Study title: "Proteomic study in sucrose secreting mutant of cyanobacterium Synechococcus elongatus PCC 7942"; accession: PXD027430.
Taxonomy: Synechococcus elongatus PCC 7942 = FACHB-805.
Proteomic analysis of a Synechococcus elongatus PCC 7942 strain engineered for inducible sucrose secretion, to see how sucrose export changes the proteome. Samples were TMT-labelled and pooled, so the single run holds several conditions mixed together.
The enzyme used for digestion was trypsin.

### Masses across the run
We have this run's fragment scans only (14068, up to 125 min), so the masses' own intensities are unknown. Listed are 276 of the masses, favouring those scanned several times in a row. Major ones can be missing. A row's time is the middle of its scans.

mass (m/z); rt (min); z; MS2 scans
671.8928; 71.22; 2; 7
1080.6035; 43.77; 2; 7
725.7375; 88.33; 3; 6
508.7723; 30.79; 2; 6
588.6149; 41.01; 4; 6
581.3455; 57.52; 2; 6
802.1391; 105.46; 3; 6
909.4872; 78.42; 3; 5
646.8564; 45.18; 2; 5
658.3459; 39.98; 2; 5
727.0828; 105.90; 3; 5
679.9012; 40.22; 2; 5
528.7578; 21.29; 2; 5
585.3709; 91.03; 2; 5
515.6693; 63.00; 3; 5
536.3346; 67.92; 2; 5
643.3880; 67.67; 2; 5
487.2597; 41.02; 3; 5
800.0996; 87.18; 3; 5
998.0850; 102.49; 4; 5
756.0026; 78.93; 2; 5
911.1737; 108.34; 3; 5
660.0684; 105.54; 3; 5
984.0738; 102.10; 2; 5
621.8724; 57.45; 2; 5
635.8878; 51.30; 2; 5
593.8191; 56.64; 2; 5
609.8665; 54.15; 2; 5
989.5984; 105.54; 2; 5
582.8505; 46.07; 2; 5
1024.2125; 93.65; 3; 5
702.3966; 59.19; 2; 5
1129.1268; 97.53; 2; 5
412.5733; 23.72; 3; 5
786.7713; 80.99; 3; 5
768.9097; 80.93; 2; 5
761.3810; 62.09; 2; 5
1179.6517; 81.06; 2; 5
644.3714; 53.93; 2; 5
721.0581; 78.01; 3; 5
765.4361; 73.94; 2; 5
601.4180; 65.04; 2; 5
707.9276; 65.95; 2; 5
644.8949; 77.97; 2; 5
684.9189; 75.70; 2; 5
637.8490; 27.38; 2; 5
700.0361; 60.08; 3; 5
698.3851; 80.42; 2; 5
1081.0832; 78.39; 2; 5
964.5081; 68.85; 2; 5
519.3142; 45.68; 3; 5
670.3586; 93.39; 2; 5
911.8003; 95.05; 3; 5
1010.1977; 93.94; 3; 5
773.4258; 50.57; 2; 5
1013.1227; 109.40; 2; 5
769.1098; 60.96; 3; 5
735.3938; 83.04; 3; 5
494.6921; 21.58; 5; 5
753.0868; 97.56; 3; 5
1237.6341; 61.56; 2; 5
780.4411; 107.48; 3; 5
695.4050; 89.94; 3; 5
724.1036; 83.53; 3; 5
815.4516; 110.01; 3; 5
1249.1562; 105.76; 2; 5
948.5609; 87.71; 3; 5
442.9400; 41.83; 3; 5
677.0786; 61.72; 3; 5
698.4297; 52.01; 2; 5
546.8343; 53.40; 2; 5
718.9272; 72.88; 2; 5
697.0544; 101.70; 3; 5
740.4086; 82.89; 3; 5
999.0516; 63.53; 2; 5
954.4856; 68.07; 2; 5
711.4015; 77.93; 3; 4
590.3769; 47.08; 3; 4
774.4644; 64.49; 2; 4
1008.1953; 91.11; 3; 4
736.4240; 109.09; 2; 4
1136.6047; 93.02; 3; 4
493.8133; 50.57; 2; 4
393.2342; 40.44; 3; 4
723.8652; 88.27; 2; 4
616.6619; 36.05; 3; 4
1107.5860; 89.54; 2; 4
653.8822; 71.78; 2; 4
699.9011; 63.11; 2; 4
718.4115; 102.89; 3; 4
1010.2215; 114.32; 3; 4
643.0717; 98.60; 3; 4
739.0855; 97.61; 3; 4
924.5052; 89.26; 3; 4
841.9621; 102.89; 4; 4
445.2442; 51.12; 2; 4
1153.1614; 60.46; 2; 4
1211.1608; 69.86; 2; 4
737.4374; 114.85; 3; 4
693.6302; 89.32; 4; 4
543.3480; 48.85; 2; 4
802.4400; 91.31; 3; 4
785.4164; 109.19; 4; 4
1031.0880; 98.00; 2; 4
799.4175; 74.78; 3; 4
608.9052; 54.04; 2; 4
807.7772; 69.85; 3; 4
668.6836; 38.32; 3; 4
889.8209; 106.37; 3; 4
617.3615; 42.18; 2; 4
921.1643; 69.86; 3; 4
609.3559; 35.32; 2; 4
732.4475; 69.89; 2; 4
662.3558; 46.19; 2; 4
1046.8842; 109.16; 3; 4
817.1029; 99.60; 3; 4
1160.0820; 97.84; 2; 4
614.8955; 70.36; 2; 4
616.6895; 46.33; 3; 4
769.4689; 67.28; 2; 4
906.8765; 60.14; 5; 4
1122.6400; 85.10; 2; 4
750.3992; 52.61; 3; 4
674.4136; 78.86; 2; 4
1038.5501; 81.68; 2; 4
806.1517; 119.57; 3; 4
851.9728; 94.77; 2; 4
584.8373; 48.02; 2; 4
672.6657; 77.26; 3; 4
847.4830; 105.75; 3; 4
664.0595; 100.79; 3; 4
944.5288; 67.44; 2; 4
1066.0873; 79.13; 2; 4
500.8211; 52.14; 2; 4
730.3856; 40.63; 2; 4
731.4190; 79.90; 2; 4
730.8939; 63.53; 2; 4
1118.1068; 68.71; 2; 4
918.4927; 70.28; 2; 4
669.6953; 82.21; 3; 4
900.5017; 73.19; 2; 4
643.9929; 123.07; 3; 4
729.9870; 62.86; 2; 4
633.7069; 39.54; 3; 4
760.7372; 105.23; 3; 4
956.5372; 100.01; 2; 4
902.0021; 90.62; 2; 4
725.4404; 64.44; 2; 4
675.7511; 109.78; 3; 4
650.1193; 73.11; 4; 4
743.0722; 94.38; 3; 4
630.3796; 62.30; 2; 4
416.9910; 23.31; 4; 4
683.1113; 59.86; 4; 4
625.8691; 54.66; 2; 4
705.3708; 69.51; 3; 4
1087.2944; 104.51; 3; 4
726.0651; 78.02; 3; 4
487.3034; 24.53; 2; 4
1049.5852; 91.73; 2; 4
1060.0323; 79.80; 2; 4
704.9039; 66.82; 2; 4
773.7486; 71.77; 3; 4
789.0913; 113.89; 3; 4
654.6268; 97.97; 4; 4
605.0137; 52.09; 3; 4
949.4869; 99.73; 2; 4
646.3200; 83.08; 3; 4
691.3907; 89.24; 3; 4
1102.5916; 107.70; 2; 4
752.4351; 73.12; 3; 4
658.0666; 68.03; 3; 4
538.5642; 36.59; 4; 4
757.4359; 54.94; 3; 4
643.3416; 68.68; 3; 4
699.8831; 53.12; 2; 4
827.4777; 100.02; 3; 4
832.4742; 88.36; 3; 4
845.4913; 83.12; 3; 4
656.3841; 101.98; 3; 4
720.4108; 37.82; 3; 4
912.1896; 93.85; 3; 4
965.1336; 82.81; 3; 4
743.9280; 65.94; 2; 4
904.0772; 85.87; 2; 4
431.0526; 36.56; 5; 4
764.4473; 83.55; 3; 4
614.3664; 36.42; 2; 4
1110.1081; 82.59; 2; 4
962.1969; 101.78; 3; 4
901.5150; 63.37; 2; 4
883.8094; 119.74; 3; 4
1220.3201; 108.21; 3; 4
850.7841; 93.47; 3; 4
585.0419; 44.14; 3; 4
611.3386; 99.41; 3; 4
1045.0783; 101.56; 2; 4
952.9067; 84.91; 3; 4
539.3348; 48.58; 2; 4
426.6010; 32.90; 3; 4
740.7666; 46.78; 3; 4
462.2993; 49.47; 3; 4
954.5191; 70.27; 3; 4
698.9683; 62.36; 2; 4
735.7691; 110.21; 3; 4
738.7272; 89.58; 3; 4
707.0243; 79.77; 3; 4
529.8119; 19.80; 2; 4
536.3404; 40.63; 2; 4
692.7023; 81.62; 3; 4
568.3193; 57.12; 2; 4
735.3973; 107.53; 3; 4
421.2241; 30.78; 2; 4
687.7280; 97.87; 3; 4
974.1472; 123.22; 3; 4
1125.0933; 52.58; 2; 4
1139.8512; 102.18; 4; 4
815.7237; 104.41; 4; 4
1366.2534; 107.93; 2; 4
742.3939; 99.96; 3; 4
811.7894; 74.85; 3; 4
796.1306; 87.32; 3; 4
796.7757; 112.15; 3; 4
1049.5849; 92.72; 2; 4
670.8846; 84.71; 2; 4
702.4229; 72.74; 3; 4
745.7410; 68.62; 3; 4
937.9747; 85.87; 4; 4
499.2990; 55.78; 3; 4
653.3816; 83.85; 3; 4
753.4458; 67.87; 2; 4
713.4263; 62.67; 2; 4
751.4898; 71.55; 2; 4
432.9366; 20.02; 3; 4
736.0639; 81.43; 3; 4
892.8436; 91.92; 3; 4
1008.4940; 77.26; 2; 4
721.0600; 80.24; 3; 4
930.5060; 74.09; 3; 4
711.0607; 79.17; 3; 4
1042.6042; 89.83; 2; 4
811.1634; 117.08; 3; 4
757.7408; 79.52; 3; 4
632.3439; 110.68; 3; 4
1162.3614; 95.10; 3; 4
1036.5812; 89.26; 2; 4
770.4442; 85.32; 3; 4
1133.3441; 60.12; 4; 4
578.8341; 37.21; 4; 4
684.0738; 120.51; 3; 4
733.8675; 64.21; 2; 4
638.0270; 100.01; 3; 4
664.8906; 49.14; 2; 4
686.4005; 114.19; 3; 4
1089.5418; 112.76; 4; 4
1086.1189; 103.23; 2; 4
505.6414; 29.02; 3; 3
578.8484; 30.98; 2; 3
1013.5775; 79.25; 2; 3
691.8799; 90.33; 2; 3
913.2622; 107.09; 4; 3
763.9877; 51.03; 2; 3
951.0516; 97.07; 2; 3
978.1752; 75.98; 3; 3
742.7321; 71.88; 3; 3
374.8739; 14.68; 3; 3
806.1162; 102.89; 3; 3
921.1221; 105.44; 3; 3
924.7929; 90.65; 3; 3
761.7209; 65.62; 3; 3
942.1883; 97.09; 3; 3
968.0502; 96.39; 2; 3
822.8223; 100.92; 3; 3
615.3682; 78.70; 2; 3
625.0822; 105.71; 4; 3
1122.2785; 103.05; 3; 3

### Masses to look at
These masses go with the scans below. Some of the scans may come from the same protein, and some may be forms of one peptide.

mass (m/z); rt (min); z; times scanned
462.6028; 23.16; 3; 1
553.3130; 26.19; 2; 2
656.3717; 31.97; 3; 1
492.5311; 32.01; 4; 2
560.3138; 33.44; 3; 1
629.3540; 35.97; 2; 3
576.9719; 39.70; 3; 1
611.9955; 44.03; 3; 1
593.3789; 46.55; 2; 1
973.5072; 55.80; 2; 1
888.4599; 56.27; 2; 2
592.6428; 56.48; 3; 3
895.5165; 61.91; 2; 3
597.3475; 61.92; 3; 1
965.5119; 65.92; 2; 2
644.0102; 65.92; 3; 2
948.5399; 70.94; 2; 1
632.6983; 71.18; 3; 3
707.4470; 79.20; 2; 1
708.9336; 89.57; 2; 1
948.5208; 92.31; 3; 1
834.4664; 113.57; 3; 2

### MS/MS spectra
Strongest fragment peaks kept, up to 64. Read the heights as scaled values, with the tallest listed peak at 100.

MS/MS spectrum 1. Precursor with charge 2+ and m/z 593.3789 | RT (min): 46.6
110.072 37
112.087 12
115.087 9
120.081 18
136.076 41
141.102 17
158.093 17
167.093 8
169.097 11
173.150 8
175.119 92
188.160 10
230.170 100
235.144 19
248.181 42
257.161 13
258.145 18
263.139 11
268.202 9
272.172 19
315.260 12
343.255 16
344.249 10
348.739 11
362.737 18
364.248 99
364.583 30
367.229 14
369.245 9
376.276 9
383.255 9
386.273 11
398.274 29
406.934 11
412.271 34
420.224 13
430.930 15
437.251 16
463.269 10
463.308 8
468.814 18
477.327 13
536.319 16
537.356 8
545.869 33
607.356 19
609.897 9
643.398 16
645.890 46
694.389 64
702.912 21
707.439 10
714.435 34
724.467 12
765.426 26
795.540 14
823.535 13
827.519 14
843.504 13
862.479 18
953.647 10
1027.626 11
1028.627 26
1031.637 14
Call: [TMT6plex]-LTAQAIIAR, probability 99%
Source protein: 15-cis-phytoene desaturase (pds, P26294)
Fragment ions: 175.119 (y1), 843.504 (y8), 343.255 (b1), 643.398 (b4), 714.435 (b5), 827.519 (b6), 158.093 (y1-NH3), 315.260 (a1), 112.087 (imm R-NH3), 230.170 (cleaved tag)

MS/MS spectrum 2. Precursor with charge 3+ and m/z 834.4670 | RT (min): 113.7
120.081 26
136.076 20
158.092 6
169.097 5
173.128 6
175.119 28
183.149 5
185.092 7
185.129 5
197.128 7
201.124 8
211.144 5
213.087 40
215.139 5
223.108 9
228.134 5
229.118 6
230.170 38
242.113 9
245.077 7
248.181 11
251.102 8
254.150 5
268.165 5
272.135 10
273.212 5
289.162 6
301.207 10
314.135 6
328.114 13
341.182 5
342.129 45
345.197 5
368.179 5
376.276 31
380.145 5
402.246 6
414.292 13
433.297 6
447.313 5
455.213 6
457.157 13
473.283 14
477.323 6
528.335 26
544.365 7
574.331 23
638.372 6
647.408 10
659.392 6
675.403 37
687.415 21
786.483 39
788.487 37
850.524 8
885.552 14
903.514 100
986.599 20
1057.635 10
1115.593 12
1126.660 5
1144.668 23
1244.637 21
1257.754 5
Call: [TMT6plex]-ALNFIDPDEISATVVLTALNR, probability 99%
Source protein: 15-cis-phytoene desaturase (pds, P26294)
Fragment ions: 175.119 (y1), 289.162 (y2), 402.246 (y3), 473.283 (y4), 574.331 (y5), 687.415 (y6), 786.483 (y7), 885.552 (y8), 986.599 (y9), 1057.635 (y10), 1144.668 (y11), 1257.754 (y12), 301.207 (b1), 414.292 (b2), 528.335 (b3), 675.403 (b4), 788.487 (b5), 903.514 (b6), 1115.593 (b8), 1244.637 (b9), 158.092 (y1-NH3), 272.135 (y2-NH3), 1126.660 (y11-H2O), 273.212 (a1), 647.408 (a4), 173.128 (internal-IS-CO), 185.092 (internal-DP-CO), 185.129 (internal-AL), 197.128 (internal-LT-H2O), 201.124 (internal-IS), 213.087 (internal-DP), 215.139 (internal-LT), 228.134 (internal-LN), 229.118 (internal-ID), 245.077 (internal-DE), 328.114 (internal-DPD), 342.129 (internal-PDE), 455.213 (internal-PDEI), 457.157 (internal-DPDE), 120.081 (imm F), 230.170 (cleaved tag)

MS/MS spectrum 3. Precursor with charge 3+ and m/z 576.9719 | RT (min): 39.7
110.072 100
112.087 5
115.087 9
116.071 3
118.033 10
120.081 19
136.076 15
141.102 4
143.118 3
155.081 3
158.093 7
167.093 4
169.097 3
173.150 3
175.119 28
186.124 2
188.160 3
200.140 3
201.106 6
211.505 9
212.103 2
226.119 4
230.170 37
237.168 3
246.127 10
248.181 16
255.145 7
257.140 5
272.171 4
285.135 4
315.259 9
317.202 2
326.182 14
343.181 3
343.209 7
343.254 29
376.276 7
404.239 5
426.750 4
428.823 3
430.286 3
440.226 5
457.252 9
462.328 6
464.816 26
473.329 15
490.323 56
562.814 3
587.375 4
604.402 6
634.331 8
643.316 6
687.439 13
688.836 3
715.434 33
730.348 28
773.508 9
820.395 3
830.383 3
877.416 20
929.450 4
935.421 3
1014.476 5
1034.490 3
Call: [TMT6plex]-LFPQHFSGENPAR, probability 98%
Source protein: 15-cis-phytoene desaturase (pds, P26294)
Fragment ions: 175.119 (y1), 343.209 (y3), 457.252 (y4), 643.316 (y6), 730.348 (y7), 877.416 (y8), 1014.476 (y9), 343.254 (b1), 490.323 (b2), 587.375 (b3), 715.434 (b4), 426.750 (b5++), 158.093 (y1-NH3), 326.182 (y3-NH3), 440.226 (y4-NH3), 285.135 (y5-NH3++), 315.259 (a1), 462.328 (a2), 687.439 (a4), 141.102 (internal-PA-CO), 169.097 (internal-PA), 212.103 (internal-NP), 226.119 (internal-PQ), 110.072 (imm H), 112.087 (imm R-NH3), 120.081 (imm F), 230.170 (cleaved tag)

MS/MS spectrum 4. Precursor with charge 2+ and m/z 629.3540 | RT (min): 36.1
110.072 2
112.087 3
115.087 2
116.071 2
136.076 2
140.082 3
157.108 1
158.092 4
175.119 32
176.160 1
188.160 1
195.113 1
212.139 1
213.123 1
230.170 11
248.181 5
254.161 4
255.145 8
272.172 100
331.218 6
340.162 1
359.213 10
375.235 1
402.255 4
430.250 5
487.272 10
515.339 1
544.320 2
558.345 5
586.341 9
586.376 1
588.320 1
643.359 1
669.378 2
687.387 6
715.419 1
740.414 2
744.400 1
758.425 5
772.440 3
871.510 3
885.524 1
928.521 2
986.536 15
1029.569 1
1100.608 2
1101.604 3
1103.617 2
Call: [TMT6plex]-EAGVTALDPR, probability 99%
Source protein: Phosphoribulokinase (Synpcc7942_0977, Q31PL2)
Fragment ions: 175.119 (y1), 272.172 (y2), 359.213 (b1), 430.250 (b2), 487.272 (b3), 586.341 (b4), 687.387 (b5), 758.425 (b6), 871.510 (b7), 986.536 (b8), 157.108 (y1-H2O), 158.092 (y1-NH3), 254.161 (y2-H2O), 255.145 (y2-NH3), 669.378 (b5-H2O), 740.414 (b6-H2O), 331.218 (a1), 402.255 (a2), 558.345 (a4), 112.087 (imm R-NH3), 230.170 (cleaved tag)

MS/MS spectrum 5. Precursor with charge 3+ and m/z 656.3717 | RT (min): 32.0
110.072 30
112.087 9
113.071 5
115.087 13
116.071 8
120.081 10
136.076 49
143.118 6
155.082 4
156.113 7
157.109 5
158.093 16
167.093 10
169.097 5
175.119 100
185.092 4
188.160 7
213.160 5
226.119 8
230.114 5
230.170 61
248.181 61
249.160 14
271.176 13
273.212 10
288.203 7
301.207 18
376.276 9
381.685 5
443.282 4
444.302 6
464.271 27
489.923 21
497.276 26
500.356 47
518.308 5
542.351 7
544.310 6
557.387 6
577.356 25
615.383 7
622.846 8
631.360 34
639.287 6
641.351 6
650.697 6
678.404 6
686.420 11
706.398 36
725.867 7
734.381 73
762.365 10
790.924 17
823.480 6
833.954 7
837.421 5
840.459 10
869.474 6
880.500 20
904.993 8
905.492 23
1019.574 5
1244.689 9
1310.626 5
Call: [TMT6plex]-AYIEPQRGHADIVIR, probability 99%
Source protein: Phosphoribulokinase (Synpcc7942_0977, Q31PL2)
Fragment ions: 175.119 (y1), 288.203 (y2), 500.356 (y4), 615.383 (y5), 686.420 (y6), 823.480 (y7), 880.500 (y8), 631.360 (y11++), 833.954 (y14++), 301.207 (b1), 464.271 (b2), 577.356 (b3), 706.398 (b4), 544.310 (b7++), 641.351 (b9++), 734.381 (b11++), 790.924 (b12++), 840.459 (b13++), 157.109 (y1-H2O), 158.093 (y1-NH3), 271.176 (y2-NH3), 1019.574 (y9-NH3), 1244.689 (y11-NH3), 622.846 (y11-NH3++), 725.867 (b11-NH3++), 273.212 (a1), 678.404 (a4), 650.697 (p-NH3+++), 213.160 (internal-IV), 226.119 (internal-PQ), 110.072 (imm H), 112.087 (imm R-NH3), 136.076 (imm Y), 230.170 (cleaved tag)

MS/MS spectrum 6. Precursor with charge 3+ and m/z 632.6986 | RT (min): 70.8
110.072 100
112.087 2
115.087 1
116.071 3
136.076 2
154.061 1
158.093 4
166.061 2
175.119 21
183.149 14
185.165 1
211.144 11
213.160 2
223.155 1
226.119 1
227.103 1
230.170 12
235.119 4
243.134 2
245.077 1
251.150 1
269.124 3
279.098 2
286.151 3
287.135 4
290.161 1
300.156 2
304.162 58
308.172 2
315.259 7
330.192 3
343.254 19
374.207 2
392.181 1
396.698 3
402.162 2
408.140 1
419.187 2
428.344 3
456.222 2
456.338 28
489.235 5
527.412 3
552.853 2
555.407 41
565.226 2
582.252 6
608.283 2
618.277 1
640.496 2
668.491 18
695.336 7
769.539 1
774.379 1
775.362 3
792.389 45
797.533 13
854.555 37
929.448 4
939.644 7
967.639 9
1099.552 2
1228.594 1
Call: [TMT6plex]-IIVIEGLHPLYDER, probability 99%
Source protein: Phosphoribulokinase (Synpcc7942_0977, Q31PL2)
Fragment ions: 175.119 (y1), 304.162 (y2), 419.187 (y3), 582.252 (y4), 695.336 (y5), 792.389 (y6), 396.698 (y6++), 929.448 (y7), 1099.552 (y9), 1228.594 (y10), 343.254 (b1), 456.338 (b2), 555.407 (b3), 668.491 (b4), 797.533 (b5), 854.555 (b6), 967.639 (b7), 552.853 (b8++), 158.093 (y1-NH3), 286.151 (y2-H2O), 287.135 (y2-NH3), 402.162 (y3-NH3), 565.226 (y4-NH3), 774.379 (y6-H2O), 775.362 (y6-NH3), 456.222 (y7-H2O++), 315.259 (a1), 428.344 (a2), 527.412 (a3), 640.496 (a4), 769.539 (a5), 939.644 (a7), 183.149 (internal-PL-CO), 185.165 (internal-IV-CO), 211.144 (internal-PL), 213.160 (internal-IV), 223.155 (internal-LH-CO), 235.119 (internal-HP), 243.134 (internal-IE), 245.077 (internal-DE), 251.150 (internal-LH), 279.098 (internal-YD), 300.156 (internal-IEG), 308.172 (internal-GLH), 374.207 (internal-PLY), 392.181 (internal-LYD), 408.140 (internal-YDE), 489.235 (internal-PLYD), 618.277 (internal-PLYDE), 110.072 (imm H), 112.087 (imm R-NH3), 136.076 (imm Y), 230.170 (cleaved tag)

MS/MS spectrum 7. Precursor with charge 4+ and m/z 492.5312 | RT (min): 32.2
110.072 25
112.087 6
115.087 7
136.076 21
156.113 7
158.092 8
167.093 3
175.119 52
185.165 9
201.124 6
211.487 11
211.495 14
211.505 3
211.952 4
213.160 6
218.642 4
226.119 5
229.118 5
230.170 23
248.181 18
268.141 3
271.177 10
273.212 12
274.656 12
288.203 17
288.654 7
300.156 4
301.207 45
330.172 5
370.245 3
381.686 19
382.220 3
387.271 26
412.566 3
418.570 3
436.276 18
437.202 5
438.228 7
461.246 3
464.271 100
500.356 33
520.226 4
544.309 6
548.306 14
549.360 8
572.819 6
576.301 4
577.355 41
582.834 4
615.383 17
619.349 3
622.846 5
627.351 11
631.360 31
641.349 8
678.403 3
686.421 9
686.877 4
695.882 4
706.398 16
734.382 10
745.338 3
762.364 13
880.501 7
The same neutral mass as scan 5, at another charge and at about the same time. Shared peaks include that scan's b11++, y1, y2, y4, y5, y6, y8 and y11++.
Call: [TMT6plex]-AYIEPQRGHADIVIR, probability 99%
Source protein: Phosphoribulokinase (Synpcc7942_0977, Q31PL2)
Fragment ions: 175.119 (y1), 288.203 (y2), 387.271 (y3), 500.356 (y4), 615.383 (y5), 686.421 (y6), 880.501 (y8), 582.834 (y10++), 631.360 (y11++), 695.882 (y12++), 301.207 (b1), 464.271 (b2), 577.355 (b3), 706.398 (b4), 544.309 (b7++), 572.819 (b8++), 641.349 (b9++), 734.382 (b11++), 158.092 (y1-NH3), 271.177 (y2-NH3), 370.245 (y3-NH3), 622.846 (y11-NH3++), 686.877 (y12-H2O++), 273.212 (a1), 436.276 (a2), 549.360 (a3), 678.403 (a4), 185.165 (internal-IV-CO), 201.124 (internal-DI-CO), 213.160 (internal-IV), 226.119 (internal-PQ), 229.118 (internal-DI), 300.156 (internal-ADI), 382.220 (internal-PQR), 576.301 (internal-PQRGH), 110.072 (imm H), 112.087 (imm R-NH3), 136.076 (imm Y), 230.170 (cleaved tag)

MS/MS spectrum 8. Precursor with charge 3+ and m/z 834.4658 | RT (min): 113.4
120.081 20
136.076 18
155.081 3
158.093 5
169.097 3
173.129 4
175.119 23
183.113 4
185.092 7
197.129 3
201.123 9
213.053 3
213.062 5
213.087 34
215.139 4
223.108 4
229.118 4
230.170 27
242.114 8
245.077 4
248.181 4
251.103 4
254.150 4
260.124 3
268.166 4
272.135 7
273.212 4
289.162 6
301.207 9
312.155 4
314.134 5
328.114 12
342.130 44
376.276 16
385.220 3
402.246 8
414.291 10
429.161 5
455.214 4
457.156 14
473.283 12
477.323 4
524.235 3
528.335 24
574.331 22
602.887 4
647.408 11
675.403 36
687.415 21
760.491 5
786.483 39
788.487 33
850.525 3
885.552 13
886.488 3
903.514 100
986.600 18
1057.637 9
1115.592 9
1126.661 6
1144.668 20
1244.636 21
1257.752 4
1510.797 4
The same precursor as scan 2 and at about the same time. The peaks in common include scan 2's y5, y6, y7, y8, y9, y10, y11 and y12.
Call: [TMT6plex]-ALNFIDPDEISATVVLTALNR, probability 99%
Source protein: 15-cis-phytoene desaturase (pds, P26294)
Fragment ions: 175.119 (y1), 289.162 (y2), 402.246 (y3), 473.283 (y4), 574.331 (y5), 687.415 (y6), 786.483 (y7), 885.552 (y8), 986.600 (y9), 1057.637 (y10), 1144.668 (y11), 1257.752 (y12), 301.207 (b1), 414.291 (b2), 528.335 (b3), 675.403 (b4), 788.487 (b5), 903.514 (b6), 1115.592 (b8), 1244.636 (b9), 158.093 (y1-NH3), 272.135 (y2-NH3), 385.220 (y3-NH3), 1126.661 (y11-H2O), 886.488 (b6-NH3), 273.212 (a1), 647.408 (a4), 760.491 (a5), 173.129 (internal-IS-CO), 183.113 (internal-IS-H2O), 185.092 (internal-DP-CO), 197.129 (internal-LT-H2O), 201.123 (internal-IS), 213.087 (internal-DP), 215.139 (internal-LT), 229.118 (internal-ID), 242.114 (internal-SAT-H2O), 245.077 (internal-DE), 260.124 (internal-SAT), 328.114 (internal-DPD), 342.130 (internal-PDE), 455.214 (internal-PDEI), 457.156 (internal-DPDE), 120.081 (imm F), 230.170 (cleaved tag)

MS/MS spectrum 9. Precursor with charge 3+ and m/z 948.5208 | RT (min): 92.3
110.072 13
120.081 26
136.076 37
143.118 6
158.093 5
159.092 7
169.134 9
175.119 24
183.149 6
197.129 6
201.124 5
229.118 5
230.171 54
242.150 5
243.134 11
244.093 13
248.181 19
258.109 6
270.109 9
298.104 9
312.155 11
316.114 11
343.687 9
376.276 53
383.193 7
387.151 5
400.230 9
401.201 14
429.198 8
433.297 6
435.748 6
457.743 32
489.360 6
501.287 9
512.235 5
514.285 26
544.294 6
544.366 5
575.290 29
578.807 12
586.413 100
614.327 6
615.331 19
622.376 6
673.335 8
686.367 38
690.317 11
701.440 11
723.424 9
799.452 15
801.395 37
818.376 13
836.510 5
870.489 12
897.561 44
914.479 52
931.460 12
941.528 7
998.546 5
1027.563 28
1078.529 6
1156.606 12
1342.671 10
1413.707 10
Call: [TMT6plex]-GQEEQLIEADAYVSALPVDPLK[TMT6plex], probability 99%
Source protein: 15-cis-phytoene desaturase (pds, P26294)
Fragment ions: 376.276 (y1), 489.360 (y2), 586.413 (y3), 701.440 (y4), 897.561 (y6), 544.294 (b3), 673.335 (b4), 801.395 (b5), 914.479 (b6), 1027.563 (b7), 1156.606 (b8), 1342.671 (b10), 1413.707 (b11), 169.134 (internal-PV-CO), 197.129 (internal-PV), 242.150 (internal-QL), 243.134 (internal-IE), 258.109 (internal-QE), 298.104 (internal-EAD-H2O), 312.155 (internal-PVD), 316.114 (internal-EAD), 387.151 (internal-QEE), 429.198 (internal-IEAD), 136.076 (imm Y), 230.171 (cleaved tag)

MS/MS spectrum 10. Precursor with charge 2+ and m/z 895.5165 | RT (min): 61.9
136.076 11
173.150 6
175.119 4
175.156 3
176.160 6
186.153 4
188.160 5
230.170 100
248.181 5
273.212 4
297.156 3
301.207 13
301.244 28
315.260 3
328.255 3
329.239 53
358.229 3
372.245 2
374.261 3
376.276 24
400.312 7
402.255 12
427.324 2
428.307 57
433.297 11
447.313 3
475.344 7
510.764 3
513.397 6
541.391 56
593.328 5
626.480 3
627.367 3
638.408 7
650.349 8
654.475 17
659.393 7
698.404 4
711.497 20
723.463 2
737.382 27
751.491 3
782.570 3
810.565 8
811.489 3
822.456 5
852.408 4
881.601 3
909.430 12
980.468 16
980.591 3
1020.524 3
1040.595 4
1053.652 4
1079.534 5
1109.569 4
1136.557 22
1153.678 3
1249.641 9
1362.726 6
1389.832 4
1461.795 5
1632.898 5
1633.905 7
Call: [TMT6plex]-VVLIGVAGDSGC[Carbamidomethyl]GK[TMT6plex], probability 99%
Source protein: Phosphoribulokinase (Synpcc7942_0977, Q31PL2)
Fragment ions: 376.276 (y1), 433.297 (y2), 593.328 (y3), 650.349 (y4), 737.382 (y5), 852.408 (y6), 909.430 (y7), 980.468 (y8), 1079.534 (y9), 1136.557 (y10), 1249.641 (y11), 1362.726 (y12), 1461.795 (y13), 329.239 (b1), 428.307 (b2), 541.391 (b3), 654.475 (b4), 711.497 (b5), 810.565 (b6), 881.601 (b7), 1053.652 (b9), 301.244 (a1), 400.312 (a2), 513.397 (a3), 626.480 (a4), 782.570 (a6), 230.170 (cleaved tag)

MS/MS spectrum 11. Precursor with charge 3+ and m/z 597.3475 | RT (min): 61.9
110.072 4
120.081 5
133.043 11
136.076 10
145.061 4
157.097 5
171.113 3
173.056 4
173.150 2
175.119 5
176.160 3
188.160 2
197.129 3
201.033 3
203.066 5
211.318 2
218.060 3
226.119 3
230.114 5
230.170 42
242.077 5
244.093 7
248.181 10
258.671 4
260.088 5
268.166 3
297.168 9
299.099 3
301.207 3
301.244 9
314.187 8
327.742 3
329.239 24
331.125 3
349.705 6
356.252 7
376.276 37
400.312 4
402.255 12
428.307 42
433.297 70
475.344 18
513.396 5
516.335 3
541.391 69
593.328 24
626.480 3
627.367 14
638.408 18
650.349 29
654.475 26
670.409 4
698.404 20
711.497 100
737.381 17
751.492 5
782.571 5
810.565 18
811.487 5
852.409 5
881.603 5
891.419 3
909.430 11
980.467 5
Same neutral mass as scan 10, at another charge and at about the same time. Shared peaks include that scan's y1, y2, y3, y4, y5, y6, y7 and y8.
Call: [TMT6plex]-VVLIGVAGDSGC[Carbamidomethyl]GK[TMT6plex], probability 99%
Source protein: Phosphoribulokinase (Synpcc7942_0977, Q31PL2)
Fragment ions: 376.276 (y1), 433.297 (y2), 593.328 (y3), 297.168 (y3++), 650.349 (y4), 737.381 (y5), 852.409 (y6), 909.430 (y7), 980.467 (y8), 329.239 (b1), 428.307 (b2), 541.391 (b3), 654.475 (b4), 711.497 (b5), 810.565 (b6), 881.603 (b7), 891.419 (y7-H2O), 301.244 (a1), 400.312 (a2), 513.396 (a3), 626.480 (a4), 782.571 (a6), 145.061 (internal-SG), 157.097 (internal-GV), 171.113 (internal-IG), 173.056 (internal-GD), 203.066 (internal-DS), 218.060 (internal-GC[Carbamidomethyl]), 242.077 (internal-GDS-H2O), 244.093 (internal-AGD), 260.088 (internal-GDS), 331.125 (internal-AGDS), 133.043 (imm C(cam)), 230.170 (cleaved tag)
Apparently also in the isolation window: [TMT6plex]-ATPQALTQIYVK[TMT6plex], charge 3, m/z 597.70; its peaks: 402.255 (b2), 475.344 (y2), 627.367 (b4), 638.408 (y3), 698.404 (b5), 751.492 (y4), 811.487 (b6)

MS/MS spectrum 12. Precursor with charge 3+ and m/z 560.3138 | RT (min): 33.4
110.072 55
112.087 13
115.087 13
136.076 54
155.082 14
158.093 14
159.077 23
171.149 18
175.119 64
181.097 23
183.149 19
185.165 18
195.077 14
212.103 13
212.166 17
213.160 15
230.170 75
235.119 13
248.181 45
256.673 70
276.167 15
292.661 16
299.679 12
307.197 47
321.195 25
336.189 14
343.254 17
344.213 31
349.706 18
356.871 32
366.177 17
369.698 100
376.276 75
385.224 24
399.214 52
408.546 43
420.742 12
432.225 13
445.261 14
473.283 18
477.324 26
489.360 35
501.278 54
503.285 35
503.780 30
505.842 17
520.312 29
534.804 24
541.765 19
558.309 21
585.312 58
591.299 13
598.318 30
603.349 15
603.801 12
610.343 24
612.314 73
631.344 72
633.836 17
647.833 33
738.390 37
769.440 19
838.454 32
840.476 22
Call: [TMT6plex]-LC[Carbamidomethyl]QPIVEHVQAR, probability 99%
Source protein: 15-cis-phytoene desaturase (pds, P26294)
Fragment ions: 175.119 (y1), 473.283 (y4), 610.343 (y5), 838.454 (y7), 343.254 (b1), 503.285 (b2), 631.344 (b3), 158.093 (y1-NH3), 603.349 (a3), 110.072 (imm H), 112.087 (imm R-NH3), 230.170 (cleaved tag)

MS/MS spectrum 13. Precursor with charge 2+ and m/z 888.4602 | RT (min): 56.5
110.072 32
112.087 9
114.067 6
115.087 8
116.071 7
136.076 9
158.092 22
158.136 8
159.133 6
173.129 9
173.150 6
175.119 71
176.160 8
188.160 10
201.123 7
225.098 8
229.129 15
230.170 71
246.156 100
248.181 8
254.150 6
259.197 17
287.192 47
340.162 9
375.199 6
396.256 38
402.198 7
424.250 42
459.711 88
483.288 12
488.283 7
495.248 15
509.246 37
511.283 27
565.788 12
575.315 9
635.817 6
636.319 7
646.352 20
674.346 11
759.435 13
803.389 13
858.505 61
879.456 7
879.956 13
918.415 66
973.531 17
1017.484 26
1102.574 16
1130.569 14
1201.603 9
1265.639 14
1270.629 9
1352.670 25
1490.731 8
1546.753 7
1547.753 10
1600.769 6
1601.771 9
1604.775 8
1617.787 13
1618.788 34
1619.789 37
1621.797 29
Call: [TMT6plex]-GHSYEDVLASIEAR, probability 99%
Source protein: Phosphoribulokinase (Synpcc7942_0977, Q31PL2)
Fragment ions: 175.119 (y1), 246.156 (y2), 375.199 (y3), 488.283 (y4), 575.315 (y5), 646.352 (y6), 759.435 (y7), 858.505 (y8), 973.531 (y9), 1102.574 (y10), 1265.639 (y11), 1352.670 (y12), 287.192 (b1), 424.250 (b2), 511.283 (b3), 674.346 (b4), 803.389 (b5), 918.415 (b6), 1017.484 (b7), 509.246 (b7++), 1130.569 (b8), 565.788 (b8++), 1201.603 (b9), 158.092 (y1-NH3), 229.129 (y2-NH3), 1270.629 (b10-H2O), 635.817 (b10-H2O++), 259.197 (a1), 396.256 (a2), 483.288 (a3), 879.456 (p-H2O++), 173.129 (internal-SI-CO), 201.123 (internal-SI), 225.098 (internal-HS), 110.072 (imm H), 112.087 (imm R-NH3), 136.076 (imm Y), 230.170 (cleaved tag), 636.319 (b10-H2O++ M+1), 879.956 (p-H2O++ M+1)

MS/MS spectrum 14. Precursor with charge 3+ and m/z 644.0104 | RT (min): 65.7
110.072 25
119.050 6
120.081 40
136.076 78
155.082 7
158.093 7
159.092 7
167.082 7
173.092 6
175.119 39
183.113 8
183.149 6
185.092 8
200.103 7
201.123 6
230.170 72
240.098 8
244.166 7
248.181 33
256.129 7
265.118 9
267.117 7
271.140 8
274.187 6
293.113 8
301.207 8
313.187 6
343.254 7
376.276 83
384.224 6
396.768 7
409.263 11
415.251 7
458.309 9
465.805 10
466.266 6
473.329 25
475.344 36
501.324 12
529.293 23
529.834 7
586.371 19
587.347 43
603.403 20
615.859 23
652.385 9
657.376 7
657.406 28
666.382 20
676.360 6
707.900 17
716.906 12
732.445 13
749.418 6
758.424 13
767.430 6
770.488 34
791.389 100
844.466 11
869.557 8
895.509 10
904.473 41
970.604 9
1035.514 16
Call: [TMT6plex]-ANNFDLMYEQVK[TMT6plex], probability 99%
Source protein: Phosphoribulokinase (Synpcc7942_0977, Q31PL2)
Fragment ions: 376.276 (y1), 475.344 (y2), 603.403 (y3), 732.445 (y4), 895.509 (y5), 301.207 (b1), 415.251 (b2), 529.293 (b3), 676.360 (b4), 791.389 (b5), 904.473 (b6), 1035.514 (b7), 586.371 (y3-NH3), 265.118 (internal-YE-CO), 293.113 (internal-YE), 120.081 (imm F), 136.076 (imm Y), 230.170 (cleaved tag)
Apparently also in the isolation window: [TMT6plex]-TK[TMT6plex]EIAGDGTTTATVLAQAIVR, charge 4, m/z 644.38; its peaks: 175.119 (y1), 274.187 (y2), 458.309 (y4), 657.406 (y6), 770.488 (y7), 869.557 (y8), 970.604 (y9)

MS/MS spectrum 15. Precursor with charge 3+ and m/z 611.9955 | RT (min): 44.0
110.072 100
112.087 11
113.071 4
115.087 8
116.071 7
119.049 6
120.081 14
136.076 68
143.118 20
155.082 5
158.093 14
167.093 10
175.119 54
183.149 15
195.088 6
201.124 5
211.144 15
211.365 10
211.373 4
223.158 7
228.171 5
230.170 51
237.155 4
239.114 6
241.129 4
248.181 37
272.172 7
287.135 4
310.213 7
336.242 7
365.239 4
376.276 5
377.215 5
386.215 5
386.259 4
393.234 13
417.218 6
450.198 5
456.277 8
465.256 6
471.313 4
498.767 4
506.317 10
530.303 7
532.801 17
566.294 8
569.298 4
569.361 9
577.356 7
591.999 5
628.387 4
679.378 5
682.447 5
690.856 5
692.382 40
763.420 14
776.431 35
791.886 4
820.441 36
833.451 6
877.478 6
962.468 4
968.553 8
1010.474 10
Call: [TMT6plex]-YLADAGHTPIVYER, probability 99%
Source protein: 15-cis-phytoene desaturase (pds, P26294)
Fragment ions: 175.119 (y1), 566.294 (y4), 679.378 (y5), 776.431 (y6), 877.478 (y7), 393.234 (b1), 506.317 (b2), 577.356 (b3), 692.382 (b4), 763.420 (b5), 820.441 (b6), 158.093 (y1-NH3), 287.135 (y2-NH3), 450.198 (y3-NH3), 498.767 (y8-H2O++), 569.298 (b9-H2O++), 365.239 (a1), 167.093 (internal-GH-CO), 183.149 (internal-PI-CO), 195.088 (internal-GH), 211.144 (internal-PI), 239.114 (internal-HT), 310.213 (internal-PIV), 110.072 (imm H), 112.087 (imm R-NH3), 136.076 (imm Y), 230.170 (cleaved tag)

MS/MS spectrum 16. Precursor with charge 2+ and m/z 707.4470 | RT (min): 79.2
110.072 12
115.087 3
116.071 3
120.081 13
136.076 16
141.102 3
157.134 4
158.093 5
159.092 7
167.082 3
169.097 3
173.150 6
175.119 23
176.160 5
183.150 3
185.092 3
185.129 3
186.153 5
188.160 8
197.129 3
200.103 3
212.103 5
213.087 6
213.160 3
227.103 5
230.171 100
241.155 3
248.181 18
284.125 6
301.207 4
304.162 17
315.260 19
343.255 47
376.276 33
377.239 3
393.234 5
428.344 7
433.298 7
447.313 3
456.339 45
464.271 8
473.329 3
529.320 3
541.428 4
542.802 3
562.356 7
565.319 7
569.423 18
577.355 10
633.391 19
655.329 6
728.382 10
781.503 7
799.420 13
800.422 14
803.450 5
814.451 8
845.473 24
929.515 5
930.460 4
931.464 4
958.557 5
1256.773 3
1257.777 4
Call: [TMT6plex]-LLLPDAWK[TMT6plex], probability 99%
Source protein: 15-cis-phytoene desaturase (pds, P26294)
Fragment ions: 376.276 (y1), 562.356 (y2), 633.391 (y3), 845.473 (y5), 958.557 (y6), 343.255 (b1), 456.339 (b2), 569.423 (b3), 781.503 (b5), 315.260 (a1), 428.344 (a2), 541.428 (a3), 284.125 (internal-PDA), 159.092 (imm W), 230.171 (cleaved tag)
Apparently also in the isolation window: [TMT6plex]-YATYAMLAGDTSILDER, charge 3, m/z 707.02; its peaks: 175.119 (y1), 304.162 (y2), 464.271 (b2), 565.319 (b3), 728.382 (b4), 799.420 (b5), 930.460 (b6)

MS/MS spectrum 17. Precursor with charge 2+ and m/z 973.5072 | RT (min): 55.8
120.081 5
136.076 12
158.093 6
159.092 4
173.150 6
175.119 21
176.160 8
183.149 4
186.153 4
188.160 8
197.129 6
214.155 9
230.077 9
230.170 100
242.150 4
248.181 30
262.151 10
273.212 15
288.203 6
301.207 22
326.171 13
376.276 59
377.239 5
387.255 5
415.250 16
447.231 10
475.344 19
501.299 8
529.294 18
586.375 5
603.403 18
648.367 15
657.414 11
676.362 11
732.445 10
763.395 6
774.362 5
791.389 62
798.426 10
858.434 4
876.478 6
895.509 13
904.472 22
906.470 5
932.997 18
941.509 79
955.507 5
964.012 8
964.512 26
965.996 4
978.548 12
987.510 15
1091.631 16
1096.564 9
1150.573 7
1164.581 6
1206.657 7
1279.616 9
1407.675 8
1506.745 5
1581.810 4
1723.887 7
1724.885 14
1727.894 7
Compared with scan 14, the neutral mass is about 15.99 Da heavier. Recurring here: scan 14's b4, b5, b6, y1, y2, y3, y4 and y5.
Call: [TMT6plex]-ANNFDLM[Oxidation]YEQVK[TMT6plex], probability 99%
Source protein: Phosphoribulokinase (Synpcc7942_0977, Q31PL2)
Fragment ions: 376.276 (y1), 475.344 (y2), 603.403 (y3), 732.445 (y4), 895.509 (y5), 301.207 (b1), 415.250 (b2), 529.294 (b3), 676.362 (b4), 791.389 (b5), 904.472 (b6), 586.375 (y3-NH3), 978.548 (y6-CH4SO), 1091.631 (y7-CH4SO), 1206.657 (y8-CH4SO), 1581.810 (y11-CH4SO), 774.362 (b5-NH3), 987.510 (b7-CH4SO), 1150.573 (b8-CH4SO), 1279.616 (b9-CH4SO), 1407.675 (b10-CH4SO), 1506.745 (b11-CH4SO), 273.212 (a1), 387.255 (a2), 501.299 (a3), 648.367 (a4), 763.395 (a5), 876.478 (a6), 941.509 (p-CH4SO++), 964.512 (p-H2O++), 120.081 (imm F), 136.076 (imm Y), 230.170 (cleaved tag)

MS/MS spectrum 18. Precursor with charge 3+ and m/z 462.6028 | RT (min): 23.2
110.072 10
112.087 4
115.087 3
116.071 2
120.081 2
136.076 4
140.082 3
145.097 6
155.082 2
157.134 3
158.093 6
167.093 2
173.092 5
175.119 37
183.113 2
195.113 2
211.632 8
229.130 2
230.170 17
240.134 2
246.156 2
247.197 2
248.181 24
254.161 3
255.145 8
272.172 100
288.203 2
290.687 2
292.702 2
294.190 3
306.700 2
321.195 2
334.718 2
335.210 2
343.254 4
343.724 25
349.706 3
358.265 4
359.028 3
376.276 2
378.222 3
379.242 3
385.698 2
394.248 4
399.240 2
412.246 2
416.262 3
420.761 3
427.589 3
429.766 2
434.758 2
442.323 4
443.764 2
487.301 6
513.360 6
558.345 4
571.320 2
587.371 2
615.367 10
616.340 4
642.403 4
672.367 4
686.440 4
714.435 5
Compared with scan 4, this peptide measures about 128.09 Da heavier. Shared peaks include scan 4's y1 and y2. Shifted by that mass: that scan's b2 to 558.345 (b3 here), b3 to 615.367 (b4 here), b4 to 714.435 (b5 here).
Call: [TMT6plex]-KEAGVTALDPR, probability 65% or K[TMT6plex]EAGVTALDPR, probability 30%
The peaks do not settle the modification site.
Source protein: Phosphoribulokinase (Synpcc7942_0977, Q31PL2)
Fragment ions, assuming the first: 175.119 (y1), 272.172 (y2), 571.320 (y5), 672.367 (y6), 358.265 (b1), 558.345 (b3), 615.367 (b4), 714.435 (b5), 443.764 (b7++), 158.093 (y1-NH3), 254.161 (y2-H2O), 255.145 (y2-NH3), 399.240 (b6-H2O++), 434.758 (b7-H2O++), 587.371 (a4), 686.440 (a5), 145.097 (internal-TA-CO), 155.082 (internal-TA-H2O), 173.092 (internal-TA), 112.087 (imm R-NH3), 230.170 (cleaved tag)

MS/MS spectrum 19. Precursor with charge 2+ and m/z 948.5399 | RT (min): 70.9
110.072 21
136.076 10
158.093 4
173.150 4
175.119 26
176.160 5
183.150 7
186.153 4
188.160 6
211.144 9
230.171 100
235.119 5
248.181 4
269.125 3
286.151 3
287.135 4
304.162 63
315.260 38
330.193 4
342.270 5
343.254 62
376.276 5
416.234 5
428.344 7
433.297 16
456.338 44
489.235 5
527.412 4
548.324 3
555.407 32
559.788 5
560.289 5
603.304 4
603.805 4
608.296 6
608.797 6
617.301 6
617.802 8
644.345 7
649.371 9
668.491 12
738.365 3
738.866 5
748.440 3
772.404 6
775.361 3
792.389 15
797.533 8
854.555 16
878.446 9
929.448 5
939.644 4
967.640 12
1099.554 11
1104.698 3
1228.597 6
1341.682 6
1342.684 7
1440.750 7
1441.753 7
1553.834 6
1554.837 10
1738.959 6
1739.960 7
The same neutral mass as scan 6, in a different charge state and at about the same time. Shared peaks include scan 6's b6, b7, y1, y2, y6, y7, y9 and y10.
Call: [TMT6plex]-IIVIEGLHPLYDER, probability 99%
Source protein: Phosphoribulokinase (Synpcc7942_0977, Q31PL2)
Fragment ions: 175.119 (y1), 304.162 (y2), 792.389 (y6), 929.448 (y7), 1099.554 (y9), 1228.597 (y10), 1341.682 (y11), 1440.750 (y12), 1553.834 (y13), 343.254 (b1), 456.338 (b2), 555.407 (b3), 668.491 (b4), 797.533 (b5), 854.555 (b6), 967.640 (b7), 1104.698 (b8), 158.093 (y1-NH3), 286.151 (y2-H2O), 287.135 (y2-NH3), 775.361 (y6-NH3), 315.260 (a1), 428.344 (a2), 527.412 (a3), 939.644 (a7), 183.150 (internal-PL-CO), 211.144 (internal-PL), 235.119 (internal-HP), 489.235 (internal-PLYD), 110.072 (imm H), 136.076 (imm Y), 230.171 (cleaved tag), 1342.684 (y11 M+1), 1441.753 (y12 M+1), 1554.837 (y13 M+1)

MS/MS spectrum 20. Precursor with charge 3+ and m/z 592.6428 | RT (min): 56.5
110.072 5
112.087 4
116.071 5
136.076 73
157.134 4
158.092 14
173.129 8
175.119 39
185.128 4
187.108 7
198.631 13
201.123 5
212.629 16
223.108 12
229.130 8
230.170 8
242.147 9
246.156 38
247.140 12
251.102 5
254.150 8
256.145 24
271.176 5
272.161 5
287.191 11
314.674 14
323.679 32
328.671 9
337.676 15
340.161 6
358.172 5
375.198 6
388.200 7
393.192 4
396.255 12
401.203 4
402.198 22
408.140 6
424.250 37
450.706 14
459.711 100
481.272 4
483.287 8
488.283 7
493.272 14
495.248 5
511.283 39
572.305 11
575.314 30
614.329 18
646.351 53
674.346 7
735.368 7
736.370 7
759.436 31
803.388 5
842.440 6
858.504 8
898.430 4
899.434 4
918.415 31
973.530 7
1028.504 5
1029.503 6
The same neutral mass as scan 13, in a different charge state and at about the same time. The peaks in common include scan 13's y2, y3, y4, y5, y6, y7, y8 and y9.
Call: [TMT6plex]-GHSYEDVLASIEAR, probability 99%
Source protein: Phosphoribulokinase (Synpcc7942_0977, Q31PL2)
Fragment ions: 175.119 (y1), 246.156 (y2), 375.198 (y3), 488.283 (y4), 575.314 (y5), 646.351 (y6), 323.679 (y6++), 759.436 (y7), 858.504 (y8), 973.530 (y9), 287.191 (b1), 424.250 (b2), 212.629 (b2++), 511.283 (b3), 256.145 (b3++), 674.346 (b4), 337.676 (b4++), 803.388 (b5), 402.198 (b5++), 918.415 (b6), 459.711 (b6++), 158.092 (y1-NH3), 229.130 (y2-NH3), 358.172 (y3-NH3), 314.674 (y6-H2O++), 493.272 (b3-H2O), 247.140 (b3-H2O++), 328.671 (b4-H2O++), 393.192 (b5-H2O++), 450.706 (b6-H2O++), 396.255 (a2), 483.287 (a3), 157.134 (internal-LA-CO), 173.129 (internal-SI-CO), 185.128 (internal-LA), 201.123 (internal-SI), 223.108 (internal-SY-CO), 251.102 (internal-SY), 254.150 (internal-LAS-H2O), 272.161 (internal-LAS), 401.203 (internal-ASIE), 408.140 (internal-YED), 110.072 (imm H), 112.087 (imm R-NH3), 136.076 (imm Y), 230.170 (cleaved tag)

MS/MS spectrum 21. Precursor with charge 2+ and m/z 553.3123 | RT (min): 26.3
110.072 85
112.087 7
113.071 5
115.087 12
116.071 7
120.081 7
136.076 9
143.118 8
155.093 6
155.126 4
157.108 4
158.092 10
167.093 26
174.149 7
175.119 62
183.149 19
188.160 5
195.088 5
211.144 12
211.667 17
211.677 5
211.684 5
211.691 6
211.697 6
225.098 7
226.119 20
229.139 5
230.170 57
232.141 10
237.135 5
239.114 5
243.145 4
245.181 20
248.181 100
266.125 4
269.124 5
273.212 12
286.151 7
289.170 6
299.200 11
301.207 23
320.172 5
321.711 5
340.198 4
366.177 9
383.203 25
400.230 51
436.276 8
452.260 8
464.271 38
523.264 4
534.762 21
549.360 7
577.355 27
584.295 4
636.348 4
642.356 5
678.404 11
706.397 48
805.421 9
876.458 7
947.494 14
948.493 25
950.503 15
Against scan 5, this peptide measures about 861.48 Da lighter. The peaks in common include that scan's b1, b2, b3, b4 and y1.
Call: [TMT6plex]-AYIEPQR, probability 99%
Source protein: Phosphoribulokinase (Synpcc7942_0977, Q31PL2)
Fragment ions: 175.119 (y1), 400.230 (y3), 642.356 (y5), 805.421 (y6), 301.207 (b1), 464.271 (b2), 577.355 (b3), 706.397 (b4), 157.108 (y1-H2O), 158.092 (y1-NH3), 286.151 (y2-NH3), 383.203 (y3-NH3), 273.212 (a1), 436.276 (a2), 549.360 (a3), 678.404 (a4), 112.087 (imm R-NH3), 136.076 (imm Y), 230.170 (cleaved tag)

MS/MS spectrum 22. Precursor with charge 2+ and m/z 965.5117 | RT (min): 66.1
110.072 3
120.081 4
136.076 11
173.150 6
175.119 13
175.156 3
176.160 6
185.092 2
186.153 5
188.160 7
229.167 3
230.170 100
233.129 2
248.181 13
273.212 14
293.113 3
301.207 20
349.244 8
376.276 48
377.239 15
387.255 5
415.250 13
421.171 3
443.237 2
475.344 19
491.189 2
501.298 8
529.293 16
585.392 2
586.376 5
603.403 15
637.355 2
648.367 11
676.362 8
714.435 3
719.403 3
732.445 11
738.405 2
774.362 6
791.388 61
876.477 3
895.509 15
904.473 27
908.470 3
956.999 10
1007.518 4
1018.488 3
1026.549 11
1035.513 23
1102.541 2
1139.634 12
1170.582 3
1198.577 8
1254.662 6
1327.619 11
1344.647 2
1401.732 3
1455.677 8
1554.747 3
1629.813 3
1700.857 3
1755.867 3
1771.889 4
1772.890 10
Same neutral mass as scan 14, at another charge and at about the same time. Recurring here: scan 14's b5, b6, b7, y1, y2, y3, y4 and y5.
Call: [TMT6plex]-ANNFDLMYEQVK[TMT6plex], probability 99%
Source protein: Phosphoribulokinase (Synpcc7942_0977, Q31PL2)
Fragment ions: 376.276 (y1), 475.344 (y2), 603.403 (y3), 732.445 (y4), 895.509 (y5), 1026.549 (y6), 1139.634 (y7), 1254.662 (y8), 1401.732 (y9), 1629.813 (y11), 301.207 (b1), 415.250 (b2), 529.293 (b3), 676.362 (b4), 791.388 (b5), 904.473 (b6), 1035.513 (b7), 1198.577 (b8), 1327.619 (b9), 1455.677 (b10), 1554.747 (b11), 585.392 (y3-H2O), 586.376 (y3-NH3), 714.435 (y4-H2O), 774.362 (b5-NH3), 1018.488 (b7-NH3), 273.212 (a1), 387.255 (a2), 501.298 (a3), 648.367 (a4), 876.477 (a6), 1007.518 (a7), 1170.582 (a8), 956.999 (p-NH3++), 293.113 (internal-YE), 421.171 (internal-YEQ), 491.189 (internal-NNFD), 120.081 (imm F), 136.076 (imm Y), 230.170 (cleaved tag)

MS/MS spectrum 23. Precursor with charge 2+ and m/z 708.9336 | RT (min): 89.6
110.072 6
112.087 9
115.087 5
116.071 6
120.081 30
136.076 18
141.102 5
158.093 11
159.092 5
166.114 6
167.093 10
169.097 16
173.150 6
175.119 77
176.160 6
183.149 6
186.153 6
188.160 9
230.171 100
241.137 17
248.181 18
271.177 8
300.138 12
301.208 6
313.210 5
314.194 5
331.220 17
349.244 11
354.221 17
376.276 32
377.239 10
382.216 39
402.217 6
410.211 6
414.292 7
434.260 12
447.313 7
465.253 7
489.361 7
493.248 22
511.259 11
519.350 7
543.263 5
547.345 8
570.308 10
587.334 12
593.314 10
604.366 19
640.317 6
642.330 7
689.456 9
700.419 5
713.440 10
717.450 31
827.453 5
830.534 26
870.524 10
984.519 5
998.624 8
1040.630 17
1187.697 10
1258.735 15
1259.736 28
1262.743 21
Call: [TMT6plex]-FGLGLLPAMIR, probability 99%
Source protein: 15-cis-phytoene desaturase (pds, P26294)
Fragment ions: 175.119 (y1), 587.334 (y5), 700.419 (y6), 870.524 (y8), 1040.630 (y10), 377.239 (b1), 434.260 (b2), 547.345 (b3), 604.366 (b4), 717.450 (b5), 830.534 (b6), 998.624 (b8), 158.093 (y1-NH3), 271.177 (y2-NH3), 402.217 (y3-NH3), 570.308 (y5-NH3), 349.244 (a1), 519.350 (a3), 689.456 (a5), 300.138 (internal-PAM), 112.087 (imm R-NH3), 120.081 (imm F), 230.171 (cleaved tag)

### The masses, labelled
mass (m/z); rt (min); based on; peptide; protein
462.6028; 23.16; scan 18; [TMT6plex]-KEAGVTALDPR (site uncertain); Phosphoribulokinase (Q31PL2)
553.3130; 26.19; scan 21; [TMT6plex]-AYIEPQR; Phosphoribulokinase (Q31PL2)
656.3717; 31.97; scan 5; [TMT6plex]-AYIEPQRGHADIVIR; Phosphoribulokinase (Q31PL2)
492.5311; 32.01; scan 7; [TMT6plex]-AYIEPQRGHADIVIR; Phosphoribulokinase (Q31PL2)
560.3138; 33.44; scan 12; [TMT6plex]-LC[Carbamidomethyl]QPIVEHVQAR; pds
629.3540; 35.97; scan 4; [TMT6plex]-EAGVTALDPR; Phosphoribulokinase (Q31PL2)
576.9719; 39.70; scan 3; [TMT6plex]-LFPQHFSGENPAR; pds
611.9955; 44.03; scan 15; [TMT6plex]-YLADAGHTPIVYER; pds
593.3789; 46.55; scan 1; [TMT6plex]-LTAQAIIAR; pds
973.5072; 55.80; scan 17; [TMT6plex]-ANNFDLM[Oxidation]YEQVK[TMT6plex]; Phosphoribulokinase (Q31PL2)
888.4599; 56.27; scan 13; [TMT6plex]-GHSYEDVLASIEAR; Phosphoribulokinase (Q31PL2)
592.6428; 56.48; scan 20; [TMT6plex]-GHSYEDVLASIEAR; Phosphoribulokinase (Q31PL2)
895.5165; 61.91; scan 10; [TMT6plex]-VVLIGVAGDSGC[Carbamidomethyl]GK[TMT6plex]; Phosphoribulokinase (Q31PL2)
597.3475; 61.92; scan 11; [TMT6plex]-VVLIGVAGDSGC[Carbamidomethyl]GK[TMT6plex]; Phosphoribulokinase (Q31PL2)
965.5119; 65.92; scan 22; [TMT6plex]-ANNFDLMYEQVK[TMT6plex]; Phosphoribulokinase (Q31PL2)
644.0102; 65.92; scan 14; [TMT6plex]-ANNFDLMYEQVK[TMT6plex]; Phosphoribulokinase (Q31PL2)
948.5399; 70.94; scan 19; [TMT6plex]-IIVIEGLHPLYDER; Phosphoribulokinase (Q31PL2)
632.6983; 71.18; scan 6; [TMT6plex]-IIVIEGLHPLYDER; Phosphoribulokinase (Q31PL2)
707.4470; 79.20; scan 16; [TMT6plex]-LLLPDAWK[TMT6plex]; pds
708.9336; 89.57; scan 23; [TMT6plex]-FGLGLLPAMIR; pds
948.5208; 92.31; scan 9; [TMT6plex]-GQEEQLIEADAYVSALPVDPLK[TMT6plex]; pds
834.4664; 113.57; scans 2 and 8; [TMT6plex]-ALNFIDPDEISATVVLTALNR; pds

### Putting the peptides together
- Scans 1, 2, 3, 8, 9, 12, 15, 16 and 23: 8 peptides of 15-cis-phytoene desaturase (pds, P26294). These scans cover residues 18-31, 128-138, 175-195, 216-227, 258-287, 378-390 and 448-456 of its 474 residues.
- Scans 4, 5, 6, 7, 10, 11, 13, 14, 17, 18, 19, 20, 21 and 22: 8 peptides of Phosphoribulokinase (Synpcc7942_0977, Q31PL2). These scans cover residues 7-20, 53-75, 106-119, 150-163 and 169-183 of its 333 residues.